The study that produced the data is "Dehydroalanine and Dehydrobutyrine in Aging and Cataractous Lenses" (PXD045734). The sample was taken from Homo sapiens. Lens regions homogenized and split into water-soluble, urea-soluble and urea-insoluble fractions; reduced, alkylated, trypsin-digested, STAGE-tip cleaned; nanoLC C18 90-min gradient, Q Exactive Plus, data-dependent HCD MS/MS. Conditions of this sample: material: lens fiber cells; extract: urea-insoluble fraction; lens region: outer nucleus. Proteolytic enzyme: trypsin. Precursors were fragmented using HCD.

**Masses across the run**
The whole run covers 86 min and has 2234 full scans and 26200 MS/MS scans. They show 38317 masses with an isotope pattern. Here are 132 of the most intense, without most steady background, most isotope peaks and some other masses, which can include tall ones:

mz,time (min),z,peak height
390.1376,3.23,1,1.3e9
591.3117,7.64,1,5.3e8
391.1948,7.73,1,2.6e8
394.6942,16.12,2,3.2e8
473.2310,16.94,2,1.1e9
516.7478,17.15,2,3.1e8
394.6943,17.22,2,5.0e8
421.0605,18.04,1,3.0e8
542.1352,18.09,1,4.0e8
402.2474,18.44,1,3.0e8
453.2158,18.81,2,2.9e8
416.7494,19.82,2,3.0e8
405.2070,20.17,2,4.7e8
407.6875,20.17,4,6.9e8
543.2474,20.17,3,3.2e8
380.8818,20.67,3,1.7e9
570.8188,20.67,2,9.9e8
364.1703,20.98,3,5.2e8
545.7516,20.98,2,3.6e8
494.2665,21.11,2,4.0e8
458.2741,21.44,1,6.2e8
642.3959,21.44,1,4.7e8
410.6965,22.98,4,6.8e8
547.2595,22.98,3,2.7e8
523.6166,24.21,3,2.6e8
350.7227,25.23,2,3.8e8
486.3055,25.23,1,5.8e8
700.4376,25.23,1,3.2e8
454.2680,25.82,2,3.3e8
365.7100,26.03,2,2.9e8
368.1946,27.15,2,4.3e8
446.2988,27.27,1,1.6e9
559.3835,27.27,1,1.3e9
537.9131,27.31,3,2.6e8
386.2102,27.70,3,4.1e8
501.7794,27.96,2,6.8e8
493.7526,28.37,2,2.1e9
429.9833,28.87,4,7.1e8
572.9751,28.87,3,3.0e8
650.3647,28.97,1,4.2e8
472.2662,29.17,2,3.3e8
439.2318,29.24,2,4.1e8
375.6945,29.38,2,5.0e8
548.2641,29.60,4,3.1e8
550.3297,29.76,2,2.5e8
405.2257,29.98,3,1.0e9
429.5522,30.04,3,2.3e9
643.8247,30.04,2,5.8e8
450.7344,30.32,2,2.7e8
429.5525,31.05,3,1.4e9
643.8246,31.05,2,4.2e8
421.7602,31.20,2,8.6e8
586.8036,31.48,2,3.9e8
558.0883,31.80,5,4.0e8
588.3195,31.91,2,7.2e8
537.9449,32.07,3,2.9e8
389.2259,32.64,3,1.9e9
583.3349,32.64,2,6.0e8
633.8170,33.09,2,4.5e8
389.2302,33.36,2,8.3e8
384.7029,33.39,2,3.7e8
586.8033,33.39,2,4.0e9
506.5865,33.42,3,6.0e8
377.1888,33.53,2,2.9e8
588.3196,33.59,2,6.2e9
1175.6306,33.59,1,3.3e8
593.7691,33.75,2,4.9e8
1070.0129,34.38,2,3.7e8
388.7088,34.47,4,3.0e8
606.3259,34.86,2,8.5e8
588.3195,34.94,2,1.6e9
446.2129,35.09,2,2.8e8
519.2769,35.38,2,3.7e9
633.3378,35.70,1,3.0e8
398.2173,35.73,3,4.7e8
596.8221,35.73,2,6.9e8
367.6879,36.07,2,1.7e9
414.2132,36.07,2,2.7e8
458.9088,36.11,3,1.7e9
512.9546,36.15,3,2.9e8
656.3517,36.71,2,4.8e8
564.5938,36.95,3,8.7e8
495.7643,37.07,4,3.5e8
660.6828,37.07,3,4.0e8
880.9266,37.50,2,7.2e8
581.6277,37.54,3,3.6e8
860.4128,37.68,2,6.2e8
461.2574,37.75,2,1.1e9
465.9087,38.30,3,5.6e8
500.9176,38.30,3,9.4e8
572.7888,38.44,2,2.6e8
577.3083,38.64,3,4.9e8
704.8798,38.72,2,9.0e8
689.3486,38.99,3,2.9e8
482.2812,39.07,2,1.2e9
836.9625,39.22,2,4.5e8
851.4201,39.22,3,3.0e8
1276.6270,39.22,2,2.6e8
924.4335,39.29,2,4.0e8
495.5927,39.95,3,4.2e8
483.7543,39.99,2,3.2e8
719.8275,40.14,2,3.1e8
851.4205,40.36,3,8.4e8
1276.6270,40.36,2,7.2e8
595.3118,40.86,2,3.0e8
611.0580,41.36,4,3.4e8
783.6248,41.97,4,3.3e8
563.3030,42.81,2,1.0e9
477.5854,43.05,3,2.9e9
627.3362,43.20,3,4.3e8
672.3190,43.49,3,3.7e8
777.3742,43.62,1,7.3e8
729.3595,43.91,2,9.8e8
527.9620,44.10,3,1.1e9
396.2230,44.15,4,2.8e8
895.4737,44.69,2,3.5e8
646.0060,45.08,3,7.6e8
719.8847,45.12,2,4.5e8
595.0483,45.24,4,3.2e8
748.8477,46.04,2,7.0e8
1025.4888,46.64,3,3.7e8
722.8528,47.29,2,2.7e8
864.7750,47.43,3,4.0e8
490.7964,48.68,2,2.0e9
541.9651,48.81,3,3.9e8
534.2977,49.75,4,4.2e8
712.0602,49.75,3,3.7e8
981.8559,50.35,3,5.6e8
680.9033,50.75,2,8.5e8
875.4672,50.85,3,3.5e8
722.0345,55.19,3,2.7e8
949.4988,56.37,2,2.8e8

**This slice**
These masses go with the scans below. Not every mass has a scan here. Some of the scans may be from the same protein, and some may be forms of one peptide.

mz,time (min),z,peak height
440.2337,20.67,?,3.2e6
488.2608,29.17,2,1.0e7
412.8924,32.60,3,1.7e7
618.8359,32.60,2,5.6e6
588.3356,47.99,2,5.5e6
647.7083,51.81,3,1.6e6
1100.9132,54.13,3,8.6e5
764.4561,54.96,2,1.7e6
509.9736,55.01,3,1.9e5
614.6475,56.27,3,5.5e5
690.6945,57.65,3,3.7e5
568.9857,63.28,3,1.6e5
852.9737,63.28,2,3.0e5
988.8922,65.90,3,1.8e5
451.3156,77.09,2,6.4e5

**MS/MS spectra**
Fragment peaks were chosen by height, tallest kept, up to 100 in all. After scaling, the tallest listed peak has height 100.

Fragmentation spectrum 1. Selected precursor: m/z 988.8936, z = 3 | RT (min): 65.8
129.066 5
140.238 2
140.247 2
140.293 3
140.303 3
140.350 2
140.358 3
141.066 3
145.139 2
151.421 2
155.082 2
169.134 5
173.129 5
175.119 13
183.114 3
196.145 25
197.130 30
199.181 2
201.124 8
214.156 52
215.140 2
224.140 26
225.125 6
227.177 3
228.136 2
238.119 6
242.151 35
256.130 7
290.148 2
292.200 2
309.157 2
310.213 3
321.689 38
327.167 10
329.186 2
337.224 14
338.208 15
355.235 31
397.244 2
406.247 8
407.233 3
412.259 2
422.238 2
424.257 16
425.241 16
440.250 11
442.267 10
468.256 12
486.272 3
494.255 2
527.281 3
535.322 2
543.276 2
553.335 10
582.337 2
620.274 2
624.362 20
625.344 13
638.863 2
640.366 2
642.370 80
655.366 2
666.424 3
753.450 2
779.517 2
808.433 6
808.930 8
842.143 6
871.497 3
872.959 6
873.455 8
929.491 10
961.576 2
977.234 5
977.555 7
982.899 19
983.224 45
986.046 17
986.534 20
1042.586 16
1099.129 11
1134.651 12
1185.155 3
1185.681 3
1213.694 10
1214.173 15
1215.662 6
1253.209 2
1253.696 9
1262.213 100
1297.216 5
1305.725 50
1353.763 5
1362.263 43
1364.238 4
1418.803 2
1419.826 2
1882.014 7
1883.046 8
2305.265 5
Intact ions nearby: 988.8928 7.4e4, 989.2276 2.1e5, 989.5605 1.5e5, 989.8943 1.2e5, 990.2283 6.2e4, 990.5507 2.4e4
Best hit: QLLSPGTALILLEAQAASGFLLDPVRN[+0.9840]R (99%)
Peaks accounted for:
PG internal: 155.082
PV-CO internal: 169.134
LS-CO internal: 173.129
y1: 175.119
LS-H2O internal: 183.114
PV internal: 197.130
LL-CO internal: 199.181
LS internal: 201.124
a2: 214.156
b2-H2O: 224.140
b2-NH3: 225.125
LL internal: 227.177
PGT-H2O internal: 238.119
b2: 242.151
PGT internal: 256.130
y2: 290.148
y5^2+: 321.689
PGTA internal: 327.167
b3-H2O: 337.224
b3-NH3: 338.208
b3: 355.235
b4-H2O: 424.257
b4-NH3: 425.241
PGTAL internal: 440.250
b4: 442.267
DPVR internal: 468.256
PGTALI internal: 553.335
y5-NH3: 625.344
y5: 642.370
y15^2+: 808.433
y15^2+ M+1: 808.930
y16^2+: 872.959
y16^2+ M+1: 873.455
y17^2+: 929.491
b10-NH3: 977.555
p-H2O^3+: 982.899
p-NH3^3+: 983.224
y18^2+: 986.046
y19^2+: 1042.586
y20^2+: 1099.129
y21^2+: 1134.651
y22^2+: 1185.155
y23^2+: 1213.694
y24-H2O^2+: 1253.209
y24-NH3^2+: 1253.696
y24^2+: 1262.213
y25-NH3^2+: 1297.216
y25^2+: 1305.725
y26-NH3^2+: 1353.763
y26^2+: 1362.263
y27^2+: 1418.803
b23-H2O: 2305.265

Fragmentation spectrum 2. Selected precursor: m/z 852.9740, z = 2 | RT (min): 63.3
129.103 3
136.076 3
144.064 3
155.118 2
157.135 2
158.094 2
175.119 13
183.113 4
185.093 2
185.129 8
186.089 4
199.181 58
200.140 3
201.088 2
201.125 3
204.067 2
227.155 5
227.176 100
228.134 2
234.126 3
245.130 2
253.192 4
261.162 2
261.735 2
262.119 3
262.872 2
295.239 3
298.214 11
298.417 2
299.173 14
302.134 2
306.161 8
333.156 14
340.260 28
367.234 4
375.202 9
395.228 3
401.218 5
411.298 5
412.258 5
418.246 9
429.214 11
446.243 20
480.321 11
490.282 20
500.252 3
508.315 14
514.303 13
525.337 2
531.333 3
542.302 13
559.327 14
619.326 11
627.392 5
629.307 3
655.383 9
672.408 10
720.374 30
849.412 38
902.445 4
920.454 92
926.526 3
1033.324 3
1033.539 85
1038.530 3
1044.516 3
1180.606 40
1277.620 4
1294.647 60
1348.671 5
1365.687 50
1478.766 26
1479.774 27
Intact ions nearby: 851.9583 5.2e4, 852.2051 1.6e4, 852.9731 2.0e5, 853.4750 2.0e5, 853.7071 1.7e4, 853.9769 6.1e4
Best hit: ILLANFLAQ[+0.9840]TEALMR (99%)
Peaks accounted for:
LA-CO internal: 157.135
y1-NH3: 158.094
y1: 175.119
LA internal: 185.129
AN internal: 186.089
a2: 199.181
AQ[+0.9840] internal: 201.088
b2: 227.176
NF-CO internal: 234.126
LM internal: 245.130
FL internal: 261.162
NF internal: 262.119
LLA internal: 298.214
LAN internal: 299.173
AQ[+0.9840]T internal: 302.134
y2: 306.161
ANF internal: 333.156
b3: 340.260
NFL internal: 375.202
b4: 411.298
LLAN internal: 412.258
LANF internal: 446.243
y4: 490.282
b5-NH3: 508.315
b5: 525.337
y5: 619.326
b6-NH3: 655.383
b6: 672.408
y6: 720.374
y7: 849.412
y8-H2O: 902.445
y8: 920.454
y9: 1033.539
y10: 1180.606
y11-NH3: 1277.620
y11: 1294.647
y12-NH3: 1348.671
y12: 1365.687
y13: 1478.766
y13 M+1: 1479.774

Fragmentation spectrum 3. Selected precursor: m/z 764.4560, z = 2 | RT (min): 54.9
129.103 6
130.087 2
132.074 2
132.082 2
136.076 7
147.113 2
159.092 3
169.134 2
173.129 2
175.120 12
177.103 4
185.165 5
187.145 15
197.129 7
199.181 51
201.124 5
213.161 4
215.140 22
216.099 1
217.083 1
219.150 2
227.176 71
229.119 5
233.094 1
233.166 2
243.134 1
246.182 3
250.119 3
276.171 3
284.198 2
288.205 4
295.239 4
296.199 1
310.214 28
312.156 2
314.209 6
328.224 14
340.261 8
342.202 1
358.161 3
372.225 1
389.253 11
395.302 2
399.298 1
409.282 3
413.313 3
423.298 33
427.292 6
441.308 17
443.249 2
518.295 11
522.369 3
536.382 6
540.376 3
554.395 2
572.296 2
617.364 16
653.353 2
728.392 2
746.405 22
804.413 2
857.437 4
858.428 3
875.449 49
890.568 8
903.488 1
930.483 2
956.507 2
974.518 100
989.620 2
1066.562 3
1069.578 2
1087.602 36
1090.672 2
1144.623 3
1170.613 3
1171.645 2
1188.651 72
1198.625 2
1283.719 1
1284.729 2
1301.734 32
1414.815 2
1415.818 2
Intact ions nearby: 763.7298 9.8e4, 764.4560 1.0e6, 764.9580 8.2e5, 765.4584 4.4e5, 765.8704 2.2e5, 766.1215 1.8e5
Best hit: ILITIVEEVETLR (99%)
Peaks accounted for:
y1: 175.120
IV-CO internal: 185.165
IT-CO internal: 187.145
IT-H2O internal: 197.129
a2: 199.181
VE-CO internal: 201.124
IV internal: 213.161
IT internal: 215.140
b2: 227.176
VE internal: 229.119
y2: 288.205
TIV-H2O internal: 296.199
LIT-H2O internal: 310.214
TIV internal: 314.209
LIT internal: 328.224
b3: 340.261
IVE internal: 342.202
VEE internal: 358.161
y3-NH3: 372.225
y3: 389.253
a4: 413.313
b4-H2O: 423.298
ITIV internal: 427.292
b4: 441.308
TIVE internal: 443.249
y4: 518.295
b5-H2O: 536.382
b5: 554.395
y5: 617.364
y6-H2O: 728.392
y6: 746.405
y7-H2O: 857.437
y7-NH3: 858.428
y7: 875.449
y8-H2O: 956.507
y8: 974.518
y9: 1087.602
y10: 1188.651
y11-H2O: 1283.719
y11-H2O M+1: 1284.729
y11: 1301.734
y12: 1414.815
y12 M+1: 1415.818

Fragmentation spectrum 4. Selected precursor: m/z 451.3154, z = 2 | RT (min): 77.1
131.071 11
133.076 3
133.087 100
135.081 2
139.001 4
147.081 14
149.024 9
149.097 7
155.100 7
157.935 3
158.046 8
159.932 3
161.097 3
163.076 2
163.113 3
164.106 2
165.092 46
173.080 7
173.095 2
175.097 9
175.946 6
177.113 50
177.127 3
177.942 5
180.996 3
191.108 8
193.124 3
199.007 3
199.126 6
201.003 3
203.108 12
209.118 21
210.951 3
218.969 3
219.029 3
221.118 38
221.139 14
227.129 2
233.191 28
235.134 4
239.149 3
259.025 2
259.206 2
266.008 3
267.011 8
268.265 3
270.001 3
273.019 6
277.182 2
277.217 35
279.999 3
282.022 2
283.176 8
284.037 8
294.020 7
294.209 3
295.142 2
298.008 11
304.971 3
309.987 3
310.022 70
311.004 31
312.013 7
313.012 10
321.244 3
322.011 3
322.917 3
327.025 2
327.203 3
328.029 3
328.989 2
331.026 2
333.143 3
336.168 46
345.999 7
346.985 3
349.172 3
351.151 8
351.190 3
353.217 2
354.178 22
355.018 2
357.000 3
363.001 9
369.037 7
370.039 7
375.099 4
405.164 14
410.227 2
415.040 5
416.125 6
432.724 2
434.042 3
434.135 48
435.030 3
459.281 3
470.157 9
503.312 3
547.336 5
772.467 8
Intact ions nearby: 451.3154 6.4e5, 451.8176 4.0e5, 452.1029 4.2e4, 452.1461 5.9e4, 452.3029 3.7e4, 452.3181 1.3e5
Best hit: no reliable match

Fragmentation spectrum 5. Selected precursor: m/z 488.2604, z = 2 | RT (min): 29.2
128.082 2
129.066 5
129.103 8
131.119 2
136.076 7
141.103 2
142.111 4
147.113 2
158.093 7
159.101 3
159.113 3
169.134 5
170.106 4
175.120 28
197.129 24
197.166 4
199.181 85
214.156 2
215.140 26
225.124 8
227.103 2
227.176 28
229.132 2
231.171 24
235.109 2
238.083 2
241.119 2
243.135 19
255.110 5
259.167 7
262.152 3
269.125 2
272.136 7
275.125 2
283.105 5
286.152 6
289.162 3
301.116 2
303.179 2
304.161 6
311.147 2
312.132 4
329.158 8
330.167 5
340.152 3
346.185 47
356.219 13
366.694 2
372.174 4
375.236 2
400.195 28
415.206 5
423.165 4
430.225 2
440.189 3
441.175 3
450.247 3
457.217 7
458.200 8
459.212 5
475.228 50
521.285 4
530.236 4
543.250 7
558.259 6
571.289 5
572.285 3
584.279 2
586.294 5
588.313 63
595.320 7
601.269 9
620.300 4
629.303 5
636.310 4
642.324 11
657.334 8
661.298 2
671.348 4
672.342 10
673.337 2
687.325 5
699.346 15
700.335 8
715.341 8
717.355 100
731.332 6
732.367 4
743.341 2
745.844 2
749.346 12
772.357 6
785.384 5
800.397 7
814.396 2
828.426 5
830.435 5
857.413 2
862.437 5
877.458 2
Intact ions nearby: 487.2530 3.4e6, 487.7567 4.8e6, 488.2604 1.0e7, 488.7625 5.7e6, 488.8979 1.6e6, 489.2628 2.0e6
Best hit: LLED[+57.0215]SVSR (60%) or another sequence or form (40%)
Peaks accounted for:
y1-NH3: 158.093
y1: 175.120
a2: 199.181
b2: 227.176
y2: 262.152
b3: 356.219
y5: 620.300
y6-H2O: 731.332
y6: 749.346
y7: 862.437

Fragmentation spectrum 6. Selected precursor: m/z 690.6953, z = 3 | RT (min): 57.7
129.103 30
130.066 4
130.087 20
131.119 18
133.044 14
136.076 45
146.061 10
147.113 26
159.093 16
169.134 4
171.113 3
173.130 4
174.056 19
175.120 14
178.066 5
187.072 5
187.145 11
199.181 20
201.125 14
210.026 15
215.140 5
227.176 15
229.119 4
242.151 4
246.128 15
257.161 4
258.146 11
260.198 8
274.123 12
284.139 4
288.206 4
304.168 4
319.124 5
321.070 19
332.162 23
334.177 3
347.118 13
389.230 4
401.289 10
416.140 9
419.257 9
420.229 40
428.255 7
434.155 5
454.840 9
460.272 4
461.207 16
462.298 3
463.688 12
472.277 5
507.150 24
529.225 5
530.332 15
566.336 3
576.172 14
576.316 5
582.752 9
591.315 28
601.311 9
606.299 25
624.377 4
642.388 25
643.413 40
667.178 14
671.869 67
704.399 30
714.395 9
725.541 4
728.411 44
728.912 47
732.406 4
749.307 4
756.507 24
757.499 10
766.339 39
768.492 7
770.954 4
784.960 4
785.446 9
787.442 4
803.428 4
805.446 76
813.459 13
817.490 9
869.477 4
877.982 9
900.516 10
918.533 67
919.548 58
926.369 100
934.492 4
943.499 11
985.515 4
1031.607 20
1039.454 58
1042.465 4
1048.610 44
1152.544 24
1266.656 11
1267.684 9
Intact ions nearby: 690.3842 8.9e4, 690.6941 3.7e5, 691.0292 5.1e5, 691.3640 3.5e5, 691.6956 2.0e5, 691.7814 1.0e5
Best hit: TLKEVAYILLC[+57.0215]C[+57.0215]WC[+57.0215]IK (99%)
Peaks accounted for:
y1-H2O: 129.103
y1-NH3: 130.087
imm. C(cam): 133.044
imm. Y: 136.076
y1: 147.113
imm. W: 159.093
a2: 187.145
b2: 215.140
y2: 260.198
VAY internal: 334.177
y3: 420.229
LC[+57.0215]C[+57.0215] internal: 434.155
y6^2+: 463.688
b4: 472.277
C[+57.0215]C[+57.0215]W internal: 507.150
b6-H2O: 624.377
b6: 642.388
C[+57.0215]C[+57.0215]WC[+57.0215] internal: 667.178
y5-NH3: 749.307
y5: 766.339
b7-H2O: 787.442
b7: 805.446
b8-H2O: 900.516
b8: 918.533
y6: 926.369
b9: 1031.607
y7: 1039.454
y8: 1152.544

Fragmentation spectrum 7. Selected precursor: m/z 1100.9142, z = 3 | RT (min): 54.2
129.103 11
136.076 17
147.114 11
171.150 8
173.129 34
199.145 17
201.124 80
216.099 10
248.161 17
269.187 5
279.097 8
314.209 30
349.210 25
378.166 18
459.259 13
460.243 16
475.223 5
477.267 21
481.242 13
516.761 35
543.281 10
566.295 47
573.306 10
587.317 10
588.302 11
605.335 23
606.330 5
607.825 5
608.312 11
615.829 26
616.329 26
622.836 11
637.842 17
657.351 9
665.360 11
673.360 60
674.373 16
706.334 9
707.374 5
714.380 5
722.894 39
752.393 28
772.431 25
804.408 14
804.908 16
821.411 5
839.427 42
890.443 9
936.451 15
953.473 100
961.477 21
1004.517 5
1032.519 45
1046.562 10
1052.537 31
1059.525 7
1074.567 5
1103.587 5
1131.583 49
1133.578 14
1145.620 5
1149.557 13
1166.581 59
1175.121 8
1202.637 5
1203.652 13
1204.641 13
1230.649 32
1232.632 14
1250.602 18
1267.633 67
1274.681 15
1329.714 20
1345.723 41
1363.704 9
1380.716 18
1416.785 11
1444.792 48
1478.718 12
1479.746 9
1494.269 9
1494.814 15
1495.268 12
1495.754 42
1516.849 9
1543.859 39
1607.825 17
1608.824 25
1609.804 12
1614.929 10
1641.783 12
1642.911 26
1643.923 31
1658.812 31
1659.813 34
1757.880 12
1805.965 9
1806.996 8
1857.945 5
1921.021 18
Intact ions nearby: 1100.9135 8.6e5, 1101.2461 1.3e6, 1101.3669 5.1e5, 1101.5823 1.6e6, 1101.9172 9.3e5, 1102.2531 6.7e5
Best hit: SLIPSYIRDSAAAVVVYDITNVNSFQQTTK (99%)
Peaks accounted for:
y1-H2O: 129.103
imm. Y: 136.076
y1: 147.114
VV-CO internal: 171.150
a2: 173.129
VV internal: 199.145
b2: 201.124
TN internal: 216.099
y2: 248.161
YD internal: 279.097
b3: 314.209
y3: 349.210
VYD internal: 378.166
y4-H2O: 459.259
y4-NH3: 460.243
y4: 477.267
y5-H2O: 587.317
y5-NH3: 588.302
y5: 605.335
b12^2+: 637.842
b13^2+: 673.360
b14-NH3^2+: 714.380
b14^2+: 722.894
y6: 752.393
b15^2+: 772.431
y7-H2O: 821.411
y7: 839.427
y8-NH3: 936.451
y8: 953.473
y9: 1052.537
y10-NH3: 1149.557
y10: 1166.581
b11: 1203.652
y11-NH3: 1250.602
y11: 1267.633
b12: 1274.681
b13: 1345.723
y12-NH3: 1363.704
y12: 1380.716
a14: 1416.785
b14: 1444.792
y13-NH3: 1478.718
y27^2+: 1494.269
y13: 1495.754
b15: 1543.859
a16: 1614.929
y14-NH3: 1641.783
b16: 1642.911
b16 M+1: 1643.923
y14: 1658.812
y14 M+1: 1659.813
y15: 1757.880
b17: 1805.965
b18: 1921.021

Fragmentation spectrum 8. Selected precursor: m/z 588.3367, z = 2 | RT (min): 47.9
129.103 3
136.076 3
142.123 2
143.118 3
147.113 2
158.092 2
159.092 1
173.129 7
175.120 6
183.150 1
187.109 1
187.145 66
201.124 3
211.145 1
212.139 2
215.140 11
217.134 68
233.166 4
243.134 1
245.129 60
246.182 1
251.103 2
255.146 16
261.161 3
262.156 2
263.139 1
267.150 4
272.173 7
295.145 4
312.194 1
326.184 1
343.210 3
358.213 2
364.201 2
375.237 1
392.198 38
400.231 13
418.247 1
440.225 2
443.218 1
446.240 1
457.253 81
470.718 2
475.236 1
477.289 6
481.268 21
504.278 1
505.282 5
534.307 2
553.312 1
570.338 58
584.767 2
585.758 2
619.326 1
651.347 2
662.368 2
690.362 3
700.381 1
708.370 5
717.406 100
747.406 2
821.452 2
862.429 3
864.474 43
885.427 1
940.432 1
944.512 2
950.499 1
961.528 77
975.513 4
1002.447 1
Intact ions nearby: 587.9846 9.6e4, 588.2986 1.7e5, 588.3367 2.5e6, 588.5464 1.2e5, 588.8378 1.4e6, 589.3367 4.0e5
Best hit: TLPFFLGGAPR (99%)
Peaks accounted for:
y1-NH3: 158.092
y1: 175.120
LP-CO internal: 183.150
a2: 187.145
LP internal: 211.145
b2: 215.140
PF-CO internal: 217.134
FL-CO internal: 233.166
PF internal: 245.129
y2-NH3: 255.146
FL internal: 261.161
FF-CO internal: 267.150
y2: 272.173
FF internal: 295.145
b3: 312.194
y3-NH3: 326.184
y3: 343.210
LPF internal: 358.213
PFF internal: 392.198
y4: 400.231
y5-NH3: 440.225
y5: 457.253
y9^2+: 481.268
LPFF internal: 505.282
y6-NH3: 553.312
y6: 570.338
PFFLGG internal: 619.326
y7-NH3: 700.381
y7: 717.406
y8: 864.474
y9: 961.528

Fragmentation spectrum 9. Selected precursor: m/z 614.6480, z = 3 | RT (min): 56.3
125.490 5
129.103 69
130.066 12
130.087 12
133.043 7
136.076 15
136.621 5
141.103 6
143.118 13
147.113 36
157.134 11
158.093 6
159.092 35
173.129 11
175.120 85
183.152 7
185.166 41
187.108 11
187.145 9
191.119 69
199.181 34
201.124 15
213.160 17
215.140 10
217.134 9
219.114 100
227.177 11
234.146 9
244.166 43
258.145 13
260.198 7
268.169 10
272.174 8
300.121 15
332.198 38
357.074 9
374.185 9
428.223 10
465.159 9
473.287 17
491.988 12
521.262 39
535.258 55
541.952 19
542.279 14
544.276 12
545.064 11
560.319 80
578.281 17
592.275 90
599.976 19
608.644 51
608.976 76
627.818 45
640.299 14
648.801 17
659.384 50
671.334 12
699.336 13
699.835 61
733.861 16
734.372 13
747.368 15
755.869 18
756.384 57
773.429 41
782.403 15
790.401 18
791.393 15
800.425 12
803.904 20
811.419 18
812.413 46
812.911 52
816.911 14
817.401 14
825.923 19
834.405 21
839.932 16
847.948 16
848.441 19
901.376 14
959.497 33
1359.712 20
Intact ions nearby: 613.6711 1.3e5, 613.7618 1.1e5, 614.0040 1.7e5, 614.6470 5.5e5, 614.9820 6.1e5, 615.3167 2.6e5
Best hit: FALITWIGENVSGLQR with a calcium ion in place of two protons (+37.947 Da); the site is not settled (90%)
Peaks accounted for:
y1-NH3: 158.093
imm. W: 159.092
y1: 175.120
a2: 191.119
b2: 219.114
SGL internal: 258.145
b3: 332.198
y4: 473.287
y5: 560.319
p-H2O^3+: 608.644
p-NH3^3+: 608.976
y11-NH3^2+: 640.299
y11^2+: 648.801
y6: 659.384
y12^2+: 699.336
y13-NH3^2+: 747.368
y13^2+: 755.869
y7: 773.429
y14-NH3^2+: 803.904
y14^2+: 812.413
y14^2+ M+1: 812.911

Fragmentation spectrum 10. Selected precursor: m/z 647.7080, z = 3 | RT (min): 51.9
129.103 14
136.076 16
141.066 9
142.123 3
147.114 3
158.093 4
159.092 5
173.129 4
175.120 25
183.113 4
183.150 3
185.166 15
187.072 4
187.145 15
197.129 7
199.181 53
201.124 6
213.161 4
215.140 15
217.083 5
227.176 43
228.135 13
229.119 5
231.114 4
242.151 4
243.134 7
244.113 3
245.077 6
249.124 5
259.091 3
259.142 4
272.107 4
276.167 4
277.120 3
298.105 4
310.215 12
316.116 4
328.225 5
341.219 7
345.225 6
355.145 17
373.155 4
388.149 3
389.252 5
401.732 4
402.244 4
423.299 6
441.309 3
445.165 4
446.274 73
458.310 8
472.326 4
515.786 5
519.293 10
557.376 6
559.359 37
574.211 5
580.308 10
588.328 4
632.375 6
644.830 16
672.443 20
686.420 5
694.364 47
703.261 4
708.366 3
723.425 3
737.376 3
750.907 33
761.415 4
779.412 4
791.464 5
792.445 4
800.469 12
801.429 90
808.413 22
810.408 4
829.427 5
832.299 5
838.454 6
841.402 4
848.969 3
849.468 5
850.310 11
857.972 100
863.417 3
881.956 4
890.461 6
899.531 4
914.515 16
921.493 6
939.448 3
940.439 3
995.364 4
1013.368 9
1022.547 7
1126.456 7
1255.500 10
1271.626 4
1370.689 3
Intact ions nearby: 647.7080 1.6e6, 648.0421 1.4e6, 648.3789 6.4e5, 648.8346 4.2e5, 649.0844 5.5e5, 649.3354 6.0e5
Against scan 3, this peptide measures about 413.20 Da heavier. Shared peaks include that scan's b2, b4 and y1.
Best hit: ILITIVEEVETLRQER (99%)
Peaks accounted for:
y1-NH3: 158.093
y1: 175.120
IV-CO internal: 185.166
IT-CO internal: 187.145
IT-H2O internal: 197.129
a2: 199.181
VE-CO internal: 201.124
IV internal: 213.161
IT internal: 215.140
b2: 227.176
VE internal: 229.119
EE internal: 259.091
LIT-H2O internal: 310.215
LIT internal: 328.225
y6^2+: 401.732
b4-H2O: 423.299
b4: 441.309
y8^2+: 515.786
y9^2+: 580.308
y4: 588.328
y10^2+: 644.830
y11^2+: 694.364
y12^2+: 750.907
y13^2+: 801.429
y14-H2O^2+: 848.969
y14-NH3^2+: 849.468
y14^2+: 857.972
y15^2+: 914.515
y10-NH3: 1271.626
y11-NH3: 1370.689

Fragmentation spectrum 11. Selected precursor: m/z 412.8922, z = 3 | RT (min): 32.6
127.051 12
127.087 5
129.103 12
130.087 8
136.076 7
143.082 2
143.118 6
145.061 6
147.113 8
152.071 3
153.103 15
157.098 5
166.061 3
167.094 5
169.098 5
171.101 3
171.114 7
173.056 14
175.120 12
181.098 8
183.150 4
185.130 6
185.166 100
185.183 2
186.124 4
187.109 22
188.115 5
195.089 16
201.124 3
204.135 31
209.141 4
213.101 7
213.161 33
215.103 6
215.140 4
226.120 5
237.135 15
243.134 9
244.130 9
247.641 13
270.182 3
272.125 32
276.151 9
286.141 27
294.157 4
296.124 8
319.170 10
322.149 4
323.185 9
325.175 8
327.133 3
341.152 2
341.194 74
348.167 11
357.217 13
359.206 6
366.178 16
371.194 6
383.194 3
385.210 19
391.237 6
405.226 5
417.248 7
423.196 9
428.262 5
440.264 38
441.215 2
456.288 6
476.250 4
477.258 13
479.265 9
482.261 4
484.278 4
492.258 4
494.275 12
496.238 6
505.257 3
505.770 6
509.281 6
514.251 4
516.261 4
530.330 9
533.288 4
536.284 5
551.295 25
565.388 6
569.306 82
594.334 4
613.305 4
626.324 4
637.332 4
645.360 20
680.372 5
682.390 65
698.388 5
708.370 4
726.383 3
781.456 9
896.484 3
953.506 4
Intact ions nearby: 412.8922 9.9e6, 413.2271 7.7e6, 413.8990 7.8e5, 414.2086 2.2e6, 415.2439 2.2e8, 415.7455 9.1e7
Best hit: GN[+0.9840]LRAHFVGHK (90%)
Peaks accounted for:
y1-H2O: 129.103
y1-NH3: 130.087
a2: 145.061
y1: 147.113
y3^2+: 171.101
b2: 173.056
b3: 286.141
y3-H2O: 323.185
y3: 341.194
y4: 440.264
b9^2+: 477.258
b8: 896.484
b9: 953.506

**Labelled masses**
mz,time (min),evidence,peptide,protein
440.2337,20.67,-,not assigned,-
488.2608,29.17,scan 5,LLED[+57.0215]SVSR (uncertain),"PALM, if the peptide is right"
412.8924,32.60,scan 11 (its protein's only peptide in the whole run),GN[+0.9840]LRAHFVGHK,SALL2 (rests on one peptide)
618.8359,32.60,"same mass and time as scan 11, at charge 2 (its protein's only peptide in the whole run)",GN[+0.9840]LRAHFVGHK,SALL2 (rests on one peptide)
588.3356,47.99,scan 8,TLPFFLGGAPR,LENEP
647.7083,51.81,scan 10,ILITIVEEVETLRQER,PLEC
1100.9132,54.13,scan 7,SLIPSYIRDSAAAVVVYDITNVNSFQQTTK,a variant or close relative of RAB6A
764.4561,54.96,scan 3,ILITIVEEVETLR,PLEC
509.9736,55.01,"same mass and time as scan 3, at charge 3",ILITIVEEVETLR,PLEC
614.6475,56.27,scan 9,FALITWIGENVSGLQR with a calcium ion in place of two protons (+37.947 Da); the site is not settled,COTL1
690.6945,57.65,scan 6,TLKEVAYILLC[+57.0215]C[+57.0215]WC[+57.0215]IK,LENEP
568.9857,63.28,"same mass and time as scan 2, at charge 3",ILLANFLAQ[+0.9840]TEALMR,GPI
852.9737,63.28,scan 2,ILLANFLAQ[+0.9840]TEALMR,GPI
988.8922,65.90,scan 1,QLLSPGTALILLEAQAASGFLLDPVRN[+0.9840]R,PLEC
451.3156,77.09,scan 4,not assigned,-

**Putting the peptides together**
- Scans 1, 3 and 10: 3 peptides of Plectin (PLEC, Q15149). These scans cover residues 2856-2883 and 3424-3439 of its 4684 residues.
- Scans 6 and 8: 2 peptides of Lens epithelial cell protein LEP503 (LENEP, Q9Y5L5). These scans cover residues 11-21 and 42-57 of its 61 residues.